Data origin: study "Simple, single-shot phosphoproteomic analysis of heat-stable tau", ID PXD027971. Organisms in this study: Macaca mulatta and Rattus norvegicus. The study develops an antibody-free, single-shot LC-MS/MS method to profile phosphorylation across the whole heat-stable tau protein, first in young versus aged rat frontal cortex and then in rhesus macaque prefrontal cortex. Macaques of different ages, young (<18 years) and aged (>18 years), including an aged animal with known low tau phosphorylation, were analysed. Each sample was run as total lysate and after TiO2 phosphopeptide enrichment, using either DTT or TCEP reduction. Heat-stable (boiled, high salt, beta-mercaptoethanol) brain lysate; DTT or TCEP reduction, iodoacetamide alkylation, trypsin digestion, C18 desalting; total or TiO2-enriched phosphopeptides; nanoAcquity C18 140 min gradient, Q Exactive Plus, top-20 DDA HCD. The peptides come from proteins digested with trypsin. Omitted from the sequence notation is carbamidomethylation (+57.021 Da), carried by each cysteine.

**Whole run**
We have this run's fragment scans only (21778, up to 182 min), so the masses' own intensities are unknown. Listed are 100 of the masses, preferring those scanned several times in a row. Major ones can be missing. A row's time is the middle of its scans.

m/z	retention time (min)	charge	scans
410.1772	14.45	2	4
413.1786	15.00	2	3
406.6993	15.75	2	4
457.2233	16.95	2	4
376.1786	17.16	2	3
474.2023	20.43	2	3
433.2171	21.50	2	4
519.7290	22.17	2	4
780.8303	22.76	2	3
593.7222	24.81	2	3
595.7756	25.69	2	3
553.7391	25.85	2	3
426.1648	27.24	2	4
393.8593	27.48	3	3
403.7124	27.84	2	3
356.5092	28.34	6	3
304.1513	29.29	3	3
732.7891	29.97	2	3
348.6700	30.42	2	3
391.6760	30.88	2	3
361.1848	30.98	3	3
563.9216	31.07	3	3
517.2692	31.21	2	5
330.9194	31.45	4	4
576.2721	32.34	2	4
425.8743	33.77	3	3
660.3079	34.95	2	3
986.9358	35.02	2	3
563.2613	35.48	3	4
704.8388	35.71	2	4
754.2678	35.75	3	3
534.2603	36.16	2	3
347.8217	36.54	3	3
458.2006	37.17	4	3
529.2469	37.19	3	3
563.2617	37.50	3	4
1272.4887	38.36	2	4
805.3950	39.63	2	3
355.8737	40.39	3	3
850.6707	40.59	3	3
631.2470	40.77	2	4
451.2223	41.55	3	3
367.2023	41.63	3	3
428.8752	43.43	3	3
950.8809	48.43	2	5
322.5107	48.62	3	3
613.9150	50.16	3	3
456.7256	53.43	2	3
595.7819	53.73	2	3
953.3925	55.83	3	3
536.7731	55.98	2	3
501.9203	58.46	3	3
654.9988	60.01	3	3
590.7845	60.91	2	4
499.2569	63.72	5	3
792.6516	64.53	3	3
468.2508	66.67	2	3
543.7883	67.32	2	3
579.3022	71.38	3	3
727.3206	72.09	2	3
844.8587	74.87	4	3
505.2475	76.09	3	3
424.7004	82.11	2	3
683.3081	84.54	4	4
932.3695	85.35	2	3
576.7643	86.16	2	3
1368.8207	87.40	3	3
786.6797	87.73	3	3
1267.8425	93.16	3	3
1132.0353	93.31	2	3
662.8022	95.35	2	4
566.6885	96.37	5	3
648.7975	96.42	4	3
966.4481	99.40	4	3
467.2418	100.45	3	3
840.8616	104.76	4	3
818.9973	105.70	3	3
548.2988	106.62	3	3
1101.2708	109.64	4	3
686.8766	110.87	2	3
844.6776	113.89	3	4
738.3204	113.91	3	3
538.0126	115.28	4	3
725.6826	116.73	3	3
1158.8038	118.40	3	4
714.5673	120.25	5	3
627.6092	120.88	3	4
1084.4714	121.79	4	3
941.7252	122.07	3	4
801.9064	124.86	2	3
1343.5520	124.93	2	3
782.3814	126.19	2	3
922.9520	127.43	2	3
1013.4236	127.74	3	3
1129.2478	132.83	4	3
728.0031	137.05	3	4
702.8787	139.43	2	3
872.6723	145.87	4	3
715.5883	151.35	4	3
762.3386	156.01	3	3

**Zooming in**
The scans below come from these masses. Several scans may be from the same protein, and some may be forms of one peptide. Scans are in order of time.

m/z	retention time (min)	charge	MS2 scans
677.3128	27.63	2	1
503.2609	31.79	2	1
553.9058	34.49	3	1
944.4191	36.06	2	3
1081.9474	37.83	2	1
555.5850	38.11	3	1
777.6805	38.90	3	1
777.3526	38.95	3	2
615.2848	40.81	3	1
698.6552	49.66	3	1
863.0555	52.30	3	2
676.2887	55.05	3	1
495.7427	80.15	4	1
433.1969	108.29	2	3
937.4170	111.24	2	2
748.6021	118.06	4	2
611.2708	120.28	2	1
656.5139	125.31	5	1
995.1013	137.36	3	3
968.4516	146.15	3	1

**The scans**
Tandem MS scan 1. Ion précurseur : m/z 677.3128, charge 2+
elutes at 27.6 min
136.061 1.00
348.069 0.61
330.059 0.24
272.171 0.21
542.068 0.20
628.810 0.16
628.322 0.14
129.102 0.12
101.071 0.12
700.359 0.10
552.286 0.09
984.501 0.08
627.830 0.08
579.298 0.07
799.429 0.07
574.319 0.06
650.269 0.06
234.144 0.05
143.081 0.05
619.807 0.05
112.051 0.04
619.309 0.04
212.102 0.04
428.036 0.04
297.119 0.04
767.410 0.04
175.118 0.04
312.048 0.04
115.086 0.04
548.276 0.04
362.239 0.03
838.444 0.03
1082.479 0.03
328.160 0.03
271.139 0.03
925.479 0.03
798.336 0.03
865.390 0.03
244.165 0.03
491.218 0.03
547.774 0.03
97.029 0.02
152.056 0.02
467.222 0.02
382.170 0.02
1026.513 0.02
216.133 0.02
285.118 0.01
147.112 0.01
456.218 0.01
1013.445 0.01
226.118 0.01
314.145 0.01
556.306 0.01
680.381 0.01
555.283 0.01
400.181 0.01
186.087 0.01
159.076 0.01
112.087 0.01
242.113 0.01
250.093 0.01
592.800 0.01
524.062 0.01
Putative peptide: AAQGQVGS[Phospho]PDKSK selected as M+1
Certainty: 0.99
Peak assignments: y1 = 147.112 | y2 = 234.144 | y3 = 362.239 | y5 = 574.319 | y7 = 798.336 | y10 = 1082.479 | b2 = 143.081 | b3 = 271.139 | b4 = 328.160 | b5 = 456.218 | b6 = 555.283 | y1-H2O = 129.102 | y2-H2O = 216.133 | y5-H2O = 556.306 | y7-H3PO4 = 700.359 | y8-H3PO4 = 799.429 | y10-H3PO4 = 984.501 | a2 = 115.086 | Imm-Q = 101.071

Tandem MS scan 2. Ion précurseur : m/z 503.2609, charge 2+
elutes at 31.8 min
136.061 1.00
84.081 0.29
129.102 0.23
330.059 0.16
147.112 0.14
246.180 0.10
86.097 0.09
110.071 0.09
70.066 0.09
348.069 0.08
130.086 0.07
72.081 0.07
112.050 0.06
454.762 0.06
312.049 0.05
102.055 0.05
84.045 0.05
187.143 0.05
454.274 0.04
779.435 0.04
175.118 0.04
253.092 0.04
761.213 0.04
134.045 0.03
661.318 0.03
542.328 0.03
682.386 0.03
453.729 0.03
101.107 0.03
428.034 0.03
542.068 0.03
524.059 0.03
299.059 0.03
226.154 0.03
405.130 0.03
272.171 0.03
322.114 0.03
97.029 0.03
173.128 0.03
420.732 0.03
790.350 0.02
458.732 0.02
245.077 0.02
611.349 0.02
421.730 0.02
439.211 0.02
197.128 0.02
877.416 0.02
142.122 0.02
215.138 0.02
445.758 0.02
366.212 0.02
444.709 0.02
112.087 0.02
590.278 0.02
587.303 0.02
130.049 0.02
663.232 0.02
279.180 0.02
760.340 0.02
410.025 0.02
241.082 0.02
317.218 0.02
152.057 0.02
Putative peptide: KPAS[Phospho]PQAVK
Certainty: 0.99
Peak assignments: y1 = 147.112 | y2 = 246.180 | y3 = 317.218 | y5 = 542.328 | y8 = 877.416 | y8++ = 439.211 | b2 = 226.154 | b7 = 760.340 | y1-H2O = 129.102 | y1-NH3 = 130.086 | y6-H3PO4 = 611.349 | y7-H3PO4 = 682.386 | y8-H3PO4 = 779.435 | b3-H2O = 279.180 | b4-H3PO4 = 366.212 | a1 = 101.107 | precursor-H3PO4++ = 454.274 | Imm-P = 70.066 | Imm-V = 72.081 | Imm-Q-NH3 = 84.045 | Imm-K-NH3 = 84.081

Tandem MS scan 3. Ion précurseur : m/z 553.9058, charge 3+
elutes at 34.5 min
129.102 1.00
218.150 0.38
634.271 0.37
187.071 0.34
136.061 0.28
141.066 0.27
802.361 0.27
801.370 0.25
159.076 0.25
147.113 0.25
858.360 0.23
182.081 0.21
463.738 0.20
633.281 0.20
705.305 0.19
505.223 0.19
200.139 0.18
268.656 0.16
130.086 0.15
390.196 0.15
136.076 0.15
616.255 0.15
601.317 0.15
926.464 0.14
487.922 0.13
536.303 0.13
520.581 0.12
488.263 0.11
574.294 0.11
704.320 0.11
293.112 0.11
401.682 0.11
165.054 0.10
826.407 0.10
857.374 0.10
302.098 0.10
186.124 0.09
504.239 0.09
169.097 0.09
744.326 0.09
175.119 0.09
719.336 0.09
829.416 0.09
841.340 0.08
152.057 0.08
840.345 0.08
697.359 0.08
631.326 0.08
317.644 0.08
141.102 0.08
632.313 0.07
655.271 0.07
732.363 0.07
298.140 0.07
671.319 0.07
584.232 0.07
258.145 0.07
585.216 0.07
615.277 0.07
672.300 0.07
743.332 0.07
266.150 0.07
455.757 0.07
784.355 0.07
Putative peptide: ADAGKDANN[Deamidated]PAEDGDAK
Certainty: 0.60
Other candidates: ADAGKDAN[Deamidated]NPAEDGDAK, probability 0.30; ADAGKDANNPAEDGDAK selected as M+1, probability 0.05
Peak assignments for the leading candidate: y1 = 147.113 | y2 = 218.150 | y4 = 390.196 | y5 = 505.223 | y6 = 634.271 | y7 = 705.305 | y8 = 802.361 | y8++ = 401.682 | b2 = 187.071 | b8 = 743.332 | b9 = 858.360 | y1-H2O = 129.102 | y1-NH3 = 130.086 | y2-H2O = 200.139 | y6-H2O = 616.255 | y8-H2O = 784.355 | b9-H2O = 840.345 | b9-NH3 = 841.340 | b14-H2O++ = 655.271 | a2 = 159.076 | int PAE = 298.140 | int EDG = 302.098 | int PAEDGD = 585.216

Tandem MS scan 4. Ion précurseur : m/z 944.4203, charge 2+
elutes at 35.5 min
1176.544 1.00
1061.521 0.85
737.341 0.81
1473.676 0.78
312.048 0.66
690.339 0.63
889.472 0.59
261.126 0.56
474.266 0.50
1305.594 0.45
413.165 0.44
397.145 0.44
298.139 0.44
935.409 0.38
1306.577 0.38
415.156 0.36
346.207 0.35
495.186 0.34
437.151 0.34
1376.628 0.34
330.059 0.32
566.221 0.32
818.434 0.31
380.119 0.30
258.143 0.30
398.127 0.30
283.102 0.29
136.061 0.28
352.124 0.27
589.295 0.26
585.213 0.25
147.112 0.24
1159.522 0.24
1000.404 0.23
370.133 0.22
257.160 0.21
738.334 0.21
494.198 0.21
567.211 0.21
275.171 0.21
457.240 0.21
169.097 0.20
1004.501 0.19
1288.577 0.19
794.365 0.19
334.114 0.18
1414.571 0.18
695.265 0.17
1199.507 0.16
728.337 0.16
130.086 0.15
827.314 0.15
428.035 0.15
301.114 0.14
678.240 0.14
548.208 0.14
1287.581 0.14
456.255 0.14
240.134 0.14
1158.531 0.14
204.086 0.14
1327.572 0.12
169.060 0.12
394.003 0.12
Putative peptide: DANNPAEDGDAKTDQAQK
Certainty: 0.99
Peak assignments: y1 = 147.112 | y2 = 275.171 | y3 = 346.207 | y4 = 474.266 | y5 = 589.295 | y6 = 690.339 | y7 = 818.434 | y8 = 889.472 | y9 = 1004.501 | y10 = 1061.521 | y11 = 1176.544 | y12 = 1305.594 | y13 = 1376.628 | y14 = 1473.676 | y14++ = 737.341 | y15++ = 794.365 | b3 = 301.114 | b4 = 415.156 | b8 = 827.314 | b14 = 1414.571 | y1-NH3 = 130.086 | y2-H2O = 257.160 | y2-NH3 = 258.143 | y4-H2O = 456.255 | y4-NH3 = 457.240 | y11-H2O = 1158.531 | y11-NH3 = 1159.522 | y12-H2O = 1287.581 | y14-H2O++ = 728.337 | b2-H2O = 169.060 | b3-H2O = 283.102 | b4-H2O = 397.145 | b4-NH3 = 398.127 | b5-H2O = 494.198 | b5-NH3 = 495.186 | b6-NH3 = 566.221 | b7-NH3 = 695.265 | precursor-H2O++ = 935.409 | int PA = 169.097 | int PAE = 298.139 | int PAED = 413.165 | int PAEDGD = 585.213 | y12-H2O isotope = 1288.577

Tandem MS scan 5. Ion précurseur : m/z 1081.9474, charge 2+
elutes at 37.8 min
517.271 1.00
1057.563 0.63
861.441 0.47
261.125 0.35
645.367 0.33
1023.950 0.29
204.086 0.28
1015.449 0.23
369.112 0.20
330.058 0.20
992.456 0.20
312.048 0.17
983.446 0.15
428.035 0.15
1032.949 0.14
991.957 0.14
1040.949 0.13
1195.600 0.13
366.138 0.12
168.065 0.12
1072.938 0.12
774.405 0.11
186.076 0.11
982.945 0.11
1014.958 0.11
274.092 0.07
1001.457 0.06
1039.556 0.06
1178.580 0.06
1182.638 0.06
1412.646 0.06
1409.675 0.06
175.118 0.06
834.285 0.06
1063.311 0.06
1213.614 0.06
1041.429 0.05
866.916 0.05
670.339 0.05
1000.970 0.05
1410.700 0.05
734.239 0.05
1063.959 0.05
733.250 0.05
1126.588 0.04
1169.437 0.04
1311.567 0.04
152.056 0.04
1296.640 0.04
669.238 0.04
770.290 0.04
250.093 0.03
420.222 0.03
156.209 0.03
Putative peptide: EM[Oxidation]SGSNETSS[Phospho]PVSEKPSASR
Certainty: 0.95
Peak assignments: y1 = 175.118 | y4 = 420.222 | y5 = 517.271 | y6 = 645.367 | y7 = 774.405 | y8 = 861.441 | y10 = 1057.563 | y13 = 1412.646 | y10-H2O = 1039.556 | y11-H3PO4 = 1126.588 | y12-H3PO4 = 1213.614 | b7-H2O = 733.250 | b7-NH3 = 734.239 | b8-H2O = 834.285 | precursor-H3PO4++ = 1032.949 | precursor-H2O++ = 1072.938

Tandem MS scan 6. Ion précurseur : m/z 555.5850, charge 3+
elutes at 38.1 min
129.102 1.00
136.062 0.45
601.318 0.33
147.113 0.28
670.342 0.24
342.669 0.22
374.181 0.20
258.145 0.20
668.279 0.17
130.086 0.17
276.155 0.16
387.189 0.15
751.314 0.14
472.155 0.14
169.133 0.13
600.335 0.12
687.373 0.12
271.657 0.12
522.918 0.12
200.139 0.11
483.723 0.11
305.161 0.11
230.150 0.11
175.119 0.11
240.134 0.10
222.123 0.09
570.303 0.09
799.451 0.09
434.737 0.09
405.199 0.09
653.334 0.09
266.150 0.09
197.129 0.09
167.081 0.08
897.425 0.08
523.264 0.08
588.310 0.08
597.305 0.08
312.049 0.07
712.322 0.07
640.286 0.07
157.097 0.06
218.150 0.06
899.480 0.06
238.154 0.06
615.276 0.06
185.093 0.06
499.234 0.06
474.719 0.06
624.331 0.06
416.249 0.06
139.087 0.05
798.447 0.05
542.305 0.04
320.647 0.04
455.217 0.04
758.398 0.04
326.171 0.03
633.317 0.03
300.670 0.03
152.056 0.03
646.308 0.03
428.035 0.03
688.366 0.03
Putative peptide: KSQSDS[Phospho]PPASPSPTAK
Certainty: 0.80
Peak assignments: y1 = 147.113 | y2 = 218.150 | y4 = 416.249 | y6 = 600.335 | y6++ = 300.670 | y7 = 687.373 | y8 = 758.398 | y1-H2O = 129.102 | y1-NH3 = 130.086 | y2-H2O = 200.139 | y7-NH3 = 670.342 | b6-H3PO4 = 615.276 | b7-H3PO4 = 712.322 | b8-H3PO4++ = 405.199 | b15-NH3++ = 751.314

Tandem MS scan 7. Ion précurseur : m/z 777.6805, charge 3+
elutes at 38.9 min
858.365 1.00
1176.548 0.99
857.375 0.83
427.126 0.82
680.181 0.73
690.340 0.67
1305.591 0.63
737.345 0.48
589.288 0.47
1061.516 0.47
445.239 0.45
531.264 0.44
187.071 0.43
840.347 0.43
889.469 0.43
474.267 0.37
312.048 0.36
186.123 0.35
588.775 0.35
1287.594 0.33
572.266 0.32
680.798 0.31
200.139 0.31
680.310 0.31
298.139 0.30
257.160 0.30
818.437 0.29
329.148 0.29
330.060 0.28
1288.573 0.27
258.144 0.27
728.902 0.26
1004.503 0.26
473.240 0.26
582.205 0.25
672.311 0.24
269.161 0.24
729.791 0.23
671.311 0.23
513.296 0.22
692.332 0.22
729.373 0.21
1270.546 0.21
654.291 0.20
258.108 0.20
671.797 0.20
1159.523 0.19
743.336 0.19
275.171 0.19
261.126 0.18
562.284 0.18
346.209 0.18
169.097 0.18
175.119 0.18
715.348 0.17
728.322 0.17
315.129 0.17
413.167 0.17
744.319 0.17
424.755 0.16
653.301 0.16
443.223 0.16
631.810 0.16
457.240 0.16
Putative peptide: ADAGKDANNPAEDGDAKTDQAQK selected as M+1
Certainty: 0.40
Other candidates: ADAGKDAN[Deamidated]NPAEDGDAKTDQAQK, probability 0.30; ADAGKDANN[Deamidated]PAEDGDAKTDQAQK, probability 0.20
Peak assignments for the leading candidate: y2 = 275.171 | y3 = 346.209 | y4 = 474.267 | y5 = 589.288 | y6 = 690.340 | y7 = 818.437 | y8 = 889.469 | y8++ = 445.239 | y9 = 1004.503 | y10 = 1061.516 | y10++ = 531.264 | y11 = 1176.548 | y11++ = 588.775 | y12 = 1305.591 | y12++ = 653.301 | y14++ = 737.345 | b2 = 187.071 | b3 = 258.108 | b4 = 315.129 | b5 = 443.223 | b8 = 743.336 | b9 = 857.375 | y2-H2O = 257.160 | y2-NH3 = 258.144 | y4-NH3 = 457.240 | y5-NH3 = 572.266 | y11-NH3 = 1159.523 | y12-NH3 = 1288.573 | y13-NH3++ = 680.310 | b9-NH3 = 840.347 | int PA = 169.097 | int GK = 186.123 | int AK = 200.139 | int PAE = 298.139 | int PAED = 413.167

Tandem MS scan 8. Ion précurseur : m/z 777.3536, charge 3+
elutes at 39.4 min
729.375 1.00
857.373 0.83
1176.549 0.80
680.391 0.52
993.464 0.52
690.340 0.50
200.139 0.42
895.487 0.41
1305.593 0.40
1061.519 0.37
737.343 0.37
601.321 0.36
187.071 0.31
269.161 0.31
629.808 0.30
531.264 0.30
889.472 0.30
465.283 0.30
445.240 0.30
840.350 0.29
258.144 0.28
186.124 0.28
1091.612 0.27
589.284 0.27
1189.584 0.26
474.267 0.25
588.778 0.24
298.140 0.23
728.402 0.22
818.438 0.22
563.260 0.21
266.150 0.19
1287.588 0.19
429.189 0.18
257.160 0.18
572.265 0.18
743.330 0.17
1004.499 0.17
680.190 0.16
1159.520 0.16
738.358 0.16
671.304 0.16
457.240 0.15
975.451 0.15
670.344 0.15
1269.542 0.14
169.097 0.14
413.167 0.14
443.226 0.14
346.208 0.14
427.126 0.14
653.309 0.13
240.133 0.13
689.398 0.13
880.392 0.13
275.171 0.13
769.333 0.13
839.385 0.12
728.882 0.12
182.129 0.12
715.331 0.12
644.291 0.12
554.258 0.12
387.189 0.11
Against scan 4, the neutral mass is about 442.21 Da heavier. Shared peaks include scan 4's y6, y7, y8, y9, y10, y11, y12 and y14++. Shifted by that mass: that scan's b3 to 743.330 (b8 here), b4 to 857.373 (b9 here), b8 to 1269.542 (b13 here).
Putative peptide: ADAGKDANNPAEDGDAKTDQAQK
Certainty: 0.99
Peak assignments: y2 = 275.171 | y3 = 346.208 | y4 = 474.267 | y6 = 690.340 | y7 = 818.438 | y8 = 889.472 | y8++ = 445.240 | y9 = 1004.499 | y10 = 1061.519 | y10++ = 531.264 | y11 = 1176.549 | y11++ = 588.778 | y12 = 1305.593 | y14++ = 737.343 | b2 = 187.071 | b5 = 443.226 | b8 = 743.330 | b9 = 857.373 | b9++ = 429.189 | b13 = 1269.542 | y2-H2O = 257.160 | y2-NH3 = 258.144 | y4-NH3 = 457.240 | y5-NH3 = 572.265 | y11-NH3 = 1159.520 | y12-H2O = 1287.588 | y12-H2O++ = 644.291 | b9-NH3 = 840.350 | a8 = 715.331 | int PA = 169.097 | int GK = 186.124 | int AK = 200.139 | int PAE = 298.140 | int PAED = 413.167 | y11++ isotope = 589.284

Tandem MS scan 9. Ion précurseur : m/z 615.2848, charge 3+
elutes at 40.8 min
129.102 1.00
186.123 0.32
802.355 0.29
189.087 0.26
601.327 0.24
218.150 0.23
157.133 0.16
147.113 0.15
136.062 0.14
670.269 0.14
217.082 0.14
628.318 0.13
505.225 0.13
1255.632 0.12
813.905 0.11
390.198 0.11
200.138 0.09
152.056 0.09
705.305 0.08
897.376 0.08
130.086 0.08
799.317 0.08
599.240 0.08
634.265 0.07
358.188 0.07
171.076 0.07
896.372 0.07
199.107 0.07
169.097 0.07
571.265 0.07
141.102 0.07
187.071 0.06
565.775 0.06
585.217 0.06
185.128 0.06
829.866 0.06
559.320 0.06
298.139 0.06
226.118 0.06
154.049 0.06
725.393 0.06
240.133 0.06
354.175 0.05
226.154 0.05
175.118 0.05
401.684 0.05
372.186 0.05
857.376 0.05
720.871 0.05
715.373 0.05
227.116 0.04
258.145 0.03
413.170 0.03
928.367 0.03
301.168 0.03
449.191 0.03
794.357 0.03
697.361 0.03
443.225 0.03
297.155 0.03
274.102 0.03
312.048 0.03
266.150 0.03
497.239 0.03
Putative peptide: GKADAGKDANNPAEDGDAK
Certainty: 0.99
Peak assignments: y1 = 147.113 | y2 = 218.150 | y4 = 390.198 | y5 = 505.225 | y6 = 634.265 | y7 = 705.305 | y8 = 802.355 | y8++ = 401.684 | y17++ = 829.866 | b2 = 186.123 | b4 = 372.186 | b5 = 443.225 | y1-H2O = 129.102 | y1-NH3 = 130.086 | y2-H2O = 200.138 | b2-NH3 = 169.097 | b3-NH3 = 240.133 | b4-H2O = 354.175 | int PAE = 298.139 | int PAEDGD = 585.217

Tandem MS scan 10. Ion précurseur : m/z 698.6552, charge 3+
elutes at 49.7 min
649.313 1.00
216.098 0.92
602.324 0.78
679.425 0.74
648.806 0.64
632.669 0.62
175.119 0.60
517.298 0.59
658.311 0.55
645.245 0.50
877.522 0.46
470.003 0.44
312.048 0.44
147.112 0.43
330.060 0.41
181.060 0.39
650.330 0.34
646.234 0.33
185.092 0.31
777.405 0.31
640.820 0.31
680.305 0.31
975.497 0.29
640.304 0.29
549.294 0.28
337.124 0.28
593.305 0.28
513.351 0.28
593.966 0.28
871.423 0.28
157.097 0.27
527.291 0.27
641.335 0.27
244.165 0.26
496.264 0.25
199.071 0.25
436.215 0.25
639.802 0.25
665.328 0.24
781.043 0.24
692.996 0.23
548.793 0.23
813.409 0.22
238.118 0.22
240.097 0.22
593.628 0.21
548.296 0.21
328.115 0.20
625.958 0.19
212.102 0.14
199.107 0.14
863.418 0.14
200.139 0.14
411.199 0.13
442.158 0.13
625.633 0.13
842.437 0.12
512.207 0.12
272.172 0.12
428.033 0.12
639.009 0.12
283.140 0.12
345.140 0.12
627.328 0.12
Putative peptide: SQESGGTESAANPTPS[Phospho]PIRK
Certainty: 0.90
Peak assignments: y1 = 147.112 | y4 = 513.351 | y6 = 777.405 | y8 = 975.497 | b2 = 216.098 | b3 = 345.140 | y3-NH3++ = 200.139 | y6-H3PO4 = 679.425 | y8-H3PO4 = 877.522 | b2-NH3 = 199.071 | b3-NH3 = 328.115 | int ANP = 283.140

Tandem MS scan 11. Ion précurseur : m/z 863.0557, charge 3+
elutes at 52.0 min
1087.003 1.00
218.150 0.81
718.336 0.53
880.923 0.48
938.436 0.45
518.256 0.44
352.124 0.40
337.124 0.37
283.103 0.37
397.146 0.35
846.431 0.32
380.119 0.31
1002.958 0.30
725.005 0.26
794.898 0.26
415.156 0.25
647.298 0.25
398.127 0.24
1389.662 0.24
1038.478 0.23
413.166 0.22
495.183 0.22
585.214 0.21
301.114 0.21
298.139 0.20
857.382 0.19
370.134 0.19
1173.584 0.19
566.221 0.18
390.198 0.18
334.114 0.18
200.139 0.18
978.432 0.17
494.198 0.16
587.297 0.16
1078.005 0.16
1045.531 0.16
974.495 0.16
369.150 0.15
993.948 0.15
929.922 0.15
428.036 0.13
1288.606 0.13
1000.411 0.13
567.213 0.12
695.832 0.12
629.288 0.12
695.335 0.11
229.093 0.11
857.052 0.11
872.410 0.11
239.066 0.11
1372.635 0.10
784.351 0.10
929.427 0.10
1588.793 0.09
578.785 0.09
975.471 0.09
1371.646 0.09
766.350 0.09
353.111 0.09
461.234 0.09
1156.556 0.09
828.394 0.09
Putative peptide: unknown

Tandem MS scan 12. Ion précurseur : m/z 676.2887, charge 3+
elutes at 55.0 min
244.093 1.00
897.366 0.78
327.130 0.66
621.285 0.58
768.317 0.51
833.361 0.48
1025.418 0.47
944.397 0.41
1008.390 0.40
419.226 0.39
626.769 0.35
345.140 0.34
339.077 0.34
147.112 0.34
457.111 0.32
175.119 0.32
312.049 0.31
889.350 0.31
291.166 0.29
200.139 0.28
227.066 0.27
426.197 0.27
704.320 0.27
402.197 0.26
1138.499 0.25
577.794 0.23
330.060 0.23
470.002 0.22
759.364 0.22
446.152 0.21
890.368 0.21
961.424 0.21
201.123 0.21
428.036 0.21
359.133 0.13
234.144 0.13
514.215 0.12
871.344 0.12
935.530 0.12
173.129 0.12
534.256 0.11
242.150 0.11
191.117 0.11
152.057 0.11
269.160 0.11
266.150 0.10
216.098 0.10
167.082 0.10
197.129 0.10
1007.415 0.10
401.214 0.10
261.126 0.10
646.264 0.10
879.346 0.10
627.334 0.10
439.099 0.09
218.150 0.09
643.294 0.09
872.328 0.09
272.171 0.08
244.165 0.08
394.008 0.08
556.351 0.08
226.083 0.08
Putative peptide: DQTVSDNELQEM[Oxidation]SDQGSK
Certainty: 0.99
Peak assignments: y1 = 147.112 | y2 = 234.144 | y3 = 291.166 | y4 = 419.226 | y5 = 534.256 | y6 = 621.285 | y7 = 768.317 | y8 = 897.366 | y9 = 1025.418 | y10 = 1138.499 | b2 = 244.093 | b3 = 345.140 | b6 = 646.264 | b8 = 889.350 | y4-H2O = 401.214 | y4-NH3 = 402.197 | y7-CH4SO = 704.320 | y8-CH4SO = 833.361 | y8-H2O = 879.346 | y9-CH4SO = 961.424 | y9-H2O = 1007.415 | y9-NH3 = 1008.390 | b2-H2O = 226.083 | b2-NH3 = 227.066 | b3-H2O = 327.130 | b4-H2O = 426.197 | b5-NH3 = 514.215 | b8-H2O = 871.344 | b8-NH3 = 872.328 | a2 = 216.098 | int TV-CO = 173.129 | int TV = 201.123 | int LQ = 242.150 | int SDNE = 446.152

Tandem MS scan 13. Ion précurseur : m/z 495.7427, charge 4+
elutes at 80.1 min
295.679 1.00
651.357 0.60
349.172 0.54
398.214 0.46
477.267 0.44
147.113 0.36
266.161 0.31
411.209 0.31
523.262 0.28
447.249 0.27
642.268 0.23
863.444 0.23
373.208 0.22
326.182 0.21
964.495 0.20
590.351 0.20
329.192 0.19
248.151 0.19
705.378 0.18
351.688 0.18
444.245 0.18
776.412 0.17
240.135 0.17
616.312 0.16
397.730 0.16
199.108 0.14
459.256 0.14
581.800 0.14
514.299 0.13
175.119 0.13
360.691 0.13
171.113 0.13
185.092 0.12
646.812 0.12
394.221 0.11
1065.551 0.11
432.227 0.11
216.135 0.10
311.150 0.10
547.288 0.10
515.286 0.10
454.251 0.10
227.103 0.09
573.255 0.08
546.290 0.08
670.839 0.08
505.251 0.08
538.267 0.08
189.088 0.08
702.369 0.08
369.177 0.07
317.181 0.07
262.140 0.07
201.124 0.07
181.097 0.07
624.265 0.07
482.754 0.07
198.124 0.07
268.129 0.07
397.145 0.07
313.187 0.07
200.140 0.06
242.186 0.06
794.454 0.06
Putative peptide: no confident match

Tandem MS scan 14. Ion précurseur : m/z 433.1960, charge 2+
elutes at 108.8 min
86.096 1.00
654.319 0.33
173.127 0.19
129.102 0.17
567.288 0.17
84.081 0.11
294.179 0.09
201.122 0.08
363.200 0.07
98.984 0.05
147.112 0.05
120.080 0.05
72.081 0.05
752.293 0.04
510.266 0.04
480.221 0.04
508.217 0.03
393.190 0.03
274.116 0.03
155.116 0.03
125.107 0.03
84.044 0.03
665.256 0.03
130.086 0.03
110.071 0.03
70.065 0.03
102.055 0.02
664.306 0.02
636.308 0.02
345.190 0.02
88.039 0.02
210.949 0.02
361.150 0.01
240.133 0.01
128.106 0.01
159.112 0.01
Putative peptide: LSCNDTR
Certainty: 0.90
Peak assignments: y5 = 665.256 | y6 = 752.293 | b2 = 201.122 | b3 = 361.150 | a2 = 173.127 | Imm-L/I = 86.096 | Imm-D = 88.039

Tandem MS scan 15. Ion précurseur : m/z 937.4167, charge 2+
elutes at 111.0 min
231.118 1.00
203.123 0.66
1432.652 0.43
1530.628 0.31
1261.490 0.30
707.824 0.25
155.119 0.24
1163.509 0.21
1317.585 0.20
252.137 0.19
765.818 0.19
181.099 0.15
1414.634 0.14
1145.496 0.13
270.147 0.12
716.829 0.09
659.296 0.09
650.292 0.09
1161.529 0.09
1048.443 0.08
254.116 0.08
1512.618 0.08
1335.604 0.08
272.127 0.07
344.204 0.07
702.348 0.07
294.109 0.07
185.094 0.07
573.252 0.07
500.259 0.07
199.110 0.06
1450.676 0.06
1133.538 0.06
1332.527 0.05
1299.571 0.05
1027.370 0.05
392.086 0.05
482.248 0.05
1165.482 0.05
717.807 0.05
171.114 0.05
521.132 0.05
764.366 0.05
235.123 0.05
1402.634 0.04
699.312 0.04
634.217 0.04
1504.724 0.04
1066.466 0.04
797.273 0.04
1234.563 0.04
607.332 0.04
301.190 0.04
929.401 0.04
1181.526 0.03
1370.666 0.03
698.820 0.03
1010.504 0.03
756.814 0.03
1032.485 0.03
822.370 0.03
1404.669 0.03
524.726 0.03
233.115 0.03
Putative peptide: no confident match

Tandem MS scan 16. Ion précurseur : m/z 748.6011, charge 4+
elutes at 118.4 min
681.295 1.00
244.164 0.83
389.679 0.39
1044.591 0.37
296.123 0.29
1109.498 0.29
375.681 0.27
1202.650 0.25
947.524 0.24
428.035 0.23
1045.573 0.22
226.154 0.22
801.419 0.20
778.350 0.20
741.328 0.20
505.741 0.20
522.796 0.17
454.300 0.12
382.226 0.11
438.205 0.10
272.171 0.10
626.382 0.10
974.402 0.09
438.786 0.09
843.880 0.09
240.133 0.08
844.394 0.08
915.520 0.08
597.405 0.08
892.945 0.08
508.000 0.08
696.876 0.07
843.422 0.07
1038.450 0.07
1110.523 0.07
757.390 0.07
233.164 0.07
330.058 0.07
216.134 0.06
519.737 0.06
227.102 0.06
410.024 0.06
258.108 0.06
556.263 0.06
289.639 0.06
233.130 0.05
Putative peptide: YREYS[Phospho]PPYAPSHQQYPPSHATPLPK
Certainty: 0.99
Peak assignments: y2 = 244.164 | y4 = 454.300 | y6 = 626.382 | y7++ = 382.226 | y9 = 947.524 | y10 = 1044.591 | y10++ = 522.796 | y16++ = 892.945 | b15++ = 974.402 | y2-H2O = 226.154 | b5-H3PO4 = 681.295 | b6-H3PO4 = 778.350 | b6-H3PO4++ = 389.679 | b7-H3PO4++ = 438.205 | b8-H3PO4 = 1038.450 | b8-H3PO4++ = 519.737 | b9-H3PO4 = 1109.498 | b14-H3PO4++ = 843.880 | int PSHQQY = 741.328

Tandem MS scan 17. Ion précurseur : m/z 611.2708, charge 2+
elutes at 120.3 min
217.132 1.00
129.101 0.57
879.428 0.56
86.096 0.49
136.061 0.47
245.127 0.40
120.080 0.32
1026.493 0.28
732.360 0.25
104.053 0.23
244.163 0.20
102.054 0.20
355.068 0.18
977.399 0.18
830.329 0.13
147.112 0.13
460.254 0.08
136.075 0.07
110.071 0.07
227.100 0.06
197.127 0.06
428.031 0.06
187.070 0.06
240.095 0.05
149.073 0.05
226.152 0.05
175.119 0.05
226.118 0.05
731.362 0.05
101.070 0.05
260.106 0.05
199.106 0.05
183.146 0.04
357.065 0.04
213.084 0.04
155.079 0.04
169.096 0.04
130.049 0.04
Putative peptide: PFFGNTFS[Phospho]PK
Certainty: 0.95
Peak assignments: y1 = 147.112 | y2 = 244.163 | y7 = 830.329 | y8 = 977.399 | b2 = 245.127 | y1-H2O = 129.101 | y2-H2O = 226.152 | y4-H3PO4 = 460.254 | y7-H3PO4 = 732.360 | y8-H3PO4 = 879.428 | y9-H3PO4 = 1026.493 | a2 = 217.132 | Imm-F = 120.080

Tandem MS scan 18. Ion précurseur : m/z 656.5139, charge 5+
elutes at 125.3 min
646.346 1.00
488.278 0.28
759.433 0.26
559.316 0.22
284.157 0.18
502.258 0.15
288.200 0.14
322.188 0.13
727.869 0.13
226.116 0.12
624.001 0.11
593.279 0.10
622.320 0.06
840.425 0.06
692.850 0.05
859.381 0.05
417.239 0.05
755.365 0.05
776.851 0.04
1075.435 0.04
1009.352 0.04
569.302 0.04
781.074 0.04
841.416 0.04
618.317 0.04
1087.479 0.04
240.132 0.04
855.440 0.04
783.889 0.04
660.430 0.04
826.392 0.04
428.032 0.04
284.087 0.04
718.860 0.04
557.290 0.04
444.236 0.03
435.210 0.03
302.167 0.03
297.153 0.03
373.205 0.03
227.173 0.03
Putative peptide: unassigned

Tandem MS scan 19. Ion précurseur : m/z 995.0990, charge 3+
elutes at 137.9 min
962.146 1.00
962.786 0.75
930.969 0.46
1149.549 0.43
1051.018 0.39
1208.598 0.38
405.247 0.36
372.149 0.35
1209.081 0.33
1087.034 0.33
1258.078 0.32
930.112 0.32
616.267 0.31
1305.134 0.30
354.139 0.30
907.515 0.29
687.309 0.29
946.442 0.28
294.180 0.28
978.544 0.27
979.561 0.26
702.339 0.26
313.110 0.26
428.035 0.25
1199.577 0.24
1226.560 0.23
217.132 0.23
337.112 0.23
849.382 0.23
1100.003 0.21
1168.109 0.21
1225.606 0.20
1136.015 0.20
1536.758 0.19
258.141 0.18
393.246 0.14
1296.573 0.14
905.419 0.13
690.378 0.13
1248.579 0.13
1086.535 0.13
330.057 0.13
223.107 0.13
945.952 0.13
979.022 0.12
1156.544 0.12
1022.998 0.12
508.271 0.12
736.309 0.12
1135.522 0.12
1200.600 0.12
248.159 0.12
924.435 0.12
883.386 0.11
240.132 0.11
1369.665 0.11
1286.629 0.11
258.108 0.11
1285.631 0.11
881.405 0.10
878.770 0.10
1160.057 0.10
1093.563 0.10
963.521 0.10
Putative peptide: TGSGS[Phospho]PFAGNS[Phospho]PAREGEQDAASLKDVFK
Certainty: 0.55
Other candidates: T[Phospho]GSGSPFAGNS[Phospho]PAREGEQDAASLKDVFK, probability 0.20; TGS[Phospho]GSPFAGNS[Phospho]PAREGEQDAASLKDVFK, probability 0.15
Peak assignments for the leading candidate: y2 = 294.180 | y3 = 393.246 | y4 = 508.271 | y8 = 907.515 | y9 = 978.544 | y10 = 1093.563 | y14 = 1536.758 | y17++ = 930.969 | y20++ = 1100.003 | y21++ = 1135.522 | y22++ = 1209.081 | y20-H3PO4++ = 1051.018 | y21-H3PO4++ = 1086.535 | y22-H3PO4++ = 1160.057 | y23-H3PO4++ = 1208.598 | y23-H2O++ = 1248.579 | b5-H3PO4 = 372.149 | b7-H3PO4 = 616.267 | b8-H3PO4 = 687.309 | b26-H3PO4++ = 1296.573 | int DAA = 258.108 | y21-H3PO4++ isotope = 1087.034 | y21++ isotope = 1136.015

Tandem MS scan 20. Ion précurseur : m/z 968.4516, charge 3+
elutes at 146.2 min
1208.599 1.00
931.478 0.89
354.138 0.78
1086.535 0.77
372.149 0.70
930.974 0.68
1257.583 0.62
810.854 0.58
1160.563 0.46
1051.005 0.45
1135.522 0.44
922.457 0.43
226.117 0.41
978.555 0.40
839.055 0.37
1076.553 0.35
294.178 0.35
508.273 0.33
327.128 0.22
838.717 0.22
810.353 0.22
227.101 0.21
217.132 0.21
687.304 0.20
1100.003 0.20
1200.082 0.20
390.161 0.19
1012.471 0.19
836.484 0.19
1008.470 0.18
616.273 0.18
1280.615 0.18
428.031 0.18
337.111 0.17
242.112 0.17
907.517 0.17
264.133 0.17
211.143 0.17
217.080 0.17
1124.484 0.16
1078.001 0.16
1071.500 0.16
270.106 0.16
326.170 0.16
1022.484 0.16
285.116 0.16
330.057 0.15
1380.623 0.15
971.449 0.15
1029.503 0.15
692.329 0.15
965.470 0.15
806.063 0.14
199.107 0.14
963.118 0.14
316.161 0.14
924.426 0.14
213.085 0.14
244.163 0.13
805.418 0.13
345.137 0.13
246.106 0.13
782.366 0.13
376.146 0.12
Putative peptide: TGSGSPFAGNS[Phospho]PAREGEQDAASLKDVFK
Certainty: 0.90
Peak assignments: y2 = 294.178 | y4 = 508.273 | y7 = 836.484 | y8 = 907.517 | y9 = 978.555 | y17++ = 930.974 | y19++ = 1071.500 | y20++ = 1100.003 | y21++ = 1135.522 | y23++ = 1257.583 | b3 = 246.106 | b5 = 390.161 | y10-NH3 = 1076.553 | y17-NH3++ = 922.457 | y18-H3PO4++ = 965.470 | y20-H3PO4++ = 1051.005 | y21-H3PO4++ = 1086.535 | y23-H3PO4++ = 1208.599 | y25-H3PO4++ = 1280.615 | b4-H2O = 285.116 | b5-H2O = 372.149 | b7-H2O = 616.273 | b8-H2O = 687.304 | int GSP = 242.112 | int PFA = 316.161 | int DAAS = 345.137 | y17++ isotope = 931.478

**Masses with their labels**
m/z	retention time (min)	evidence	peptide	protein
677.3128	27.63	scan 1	AAQGQVGS[Phospho]PDKSK selected as M+1	SRCIN1
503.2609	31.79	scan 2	KPAS[Phospho]PQAVK	GPRIN3
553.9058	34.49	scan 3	ADAGKDANN[Deamidated]PAEDGDAK (modification uncertain)	Hmgn2
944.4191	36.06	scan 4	DANNPAEDGDAKTDQAQK	Hmgn2
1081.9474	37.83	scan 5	EM[Oxidation]SGSNETSS[Phospho]PVSEKPSASR	SRCIN1
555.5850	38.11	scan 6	KSQSDS[Phospho]PPASPSPTAK (uncertain)	Ppp1r12b, if the peptide is right
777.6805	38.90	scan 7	ADAGKDANNPAEDGDAKTDQAQK selected as M+1 (modification uncertain)	Hmgn2
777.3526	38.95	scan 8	ADAGKDANNPAEDGDAKTDQAQK	Hmgn2
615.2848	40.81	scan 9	GKADAGKDANNPAEDGDAK	Hmgn2
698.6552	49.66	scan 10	SQESGGTESAANPTPS[Phospho]PIRK	GPRIN3
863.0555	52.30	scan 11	unknown	-
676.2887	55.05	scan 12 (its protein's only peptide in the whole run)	DQTVSDNELQEM[Oxidation]SDQGSK	CLU (rests on one peptide)
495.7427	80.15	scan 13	unknown	-
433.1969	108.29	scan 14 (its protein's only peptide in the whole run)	LSCNDTR	Or6c214 (rests on one peptide)
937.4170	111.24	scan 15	unknown	-
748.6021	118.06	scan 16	YREYS[Phospho]PPYAPSHQQYPPSHATPLPK	ZC3H4
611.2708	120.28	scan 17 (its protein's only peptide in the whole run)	PFFGNTFS[Phospho]PK	CBY1 (rests on one peptide)
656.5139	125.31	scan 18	unknown	-
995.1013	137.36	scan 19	TGSGS[Phospho]PFAGNS[Phospho]PAREGEQDAASLKDVFK (site uncertain)	ZC3H4
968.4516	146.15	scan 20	TGSGSPFAGNS[Phospho]PAREGEQDAASLKDVFK	ZC3H4

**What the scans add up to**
- Scans 1 and 5: 2 peptides of SRC kinase signaling inhibitor 1 (SRCIN1, F7AKD9). These scans cover residues 1461-1473 and 1496-1515 of its 1533 residues.
- Scans 2 and 10: 2 peptides of GPRIN family member 3 (GPRIN3, A0A5F7ZUZ2). These scans cover residues 539-547 and 568-587 of its 776 residues.
- Scans 3, 4, 7, 8 and 9: 4 peptides of Non-histone chromosomal protein HMG-17 (Hmgn2, P18437, Rattus norvegicus). These scans cover residues 58-82 of its 90 residues.
- Scans 16, 19 and 20: 2 peptides of Zinc finger CCCH domain-containing protein 4 (ZC3H4, A0A5F7Z7K5). These scans cover residues 246-270 and 1272-1299 of its 1310 residues.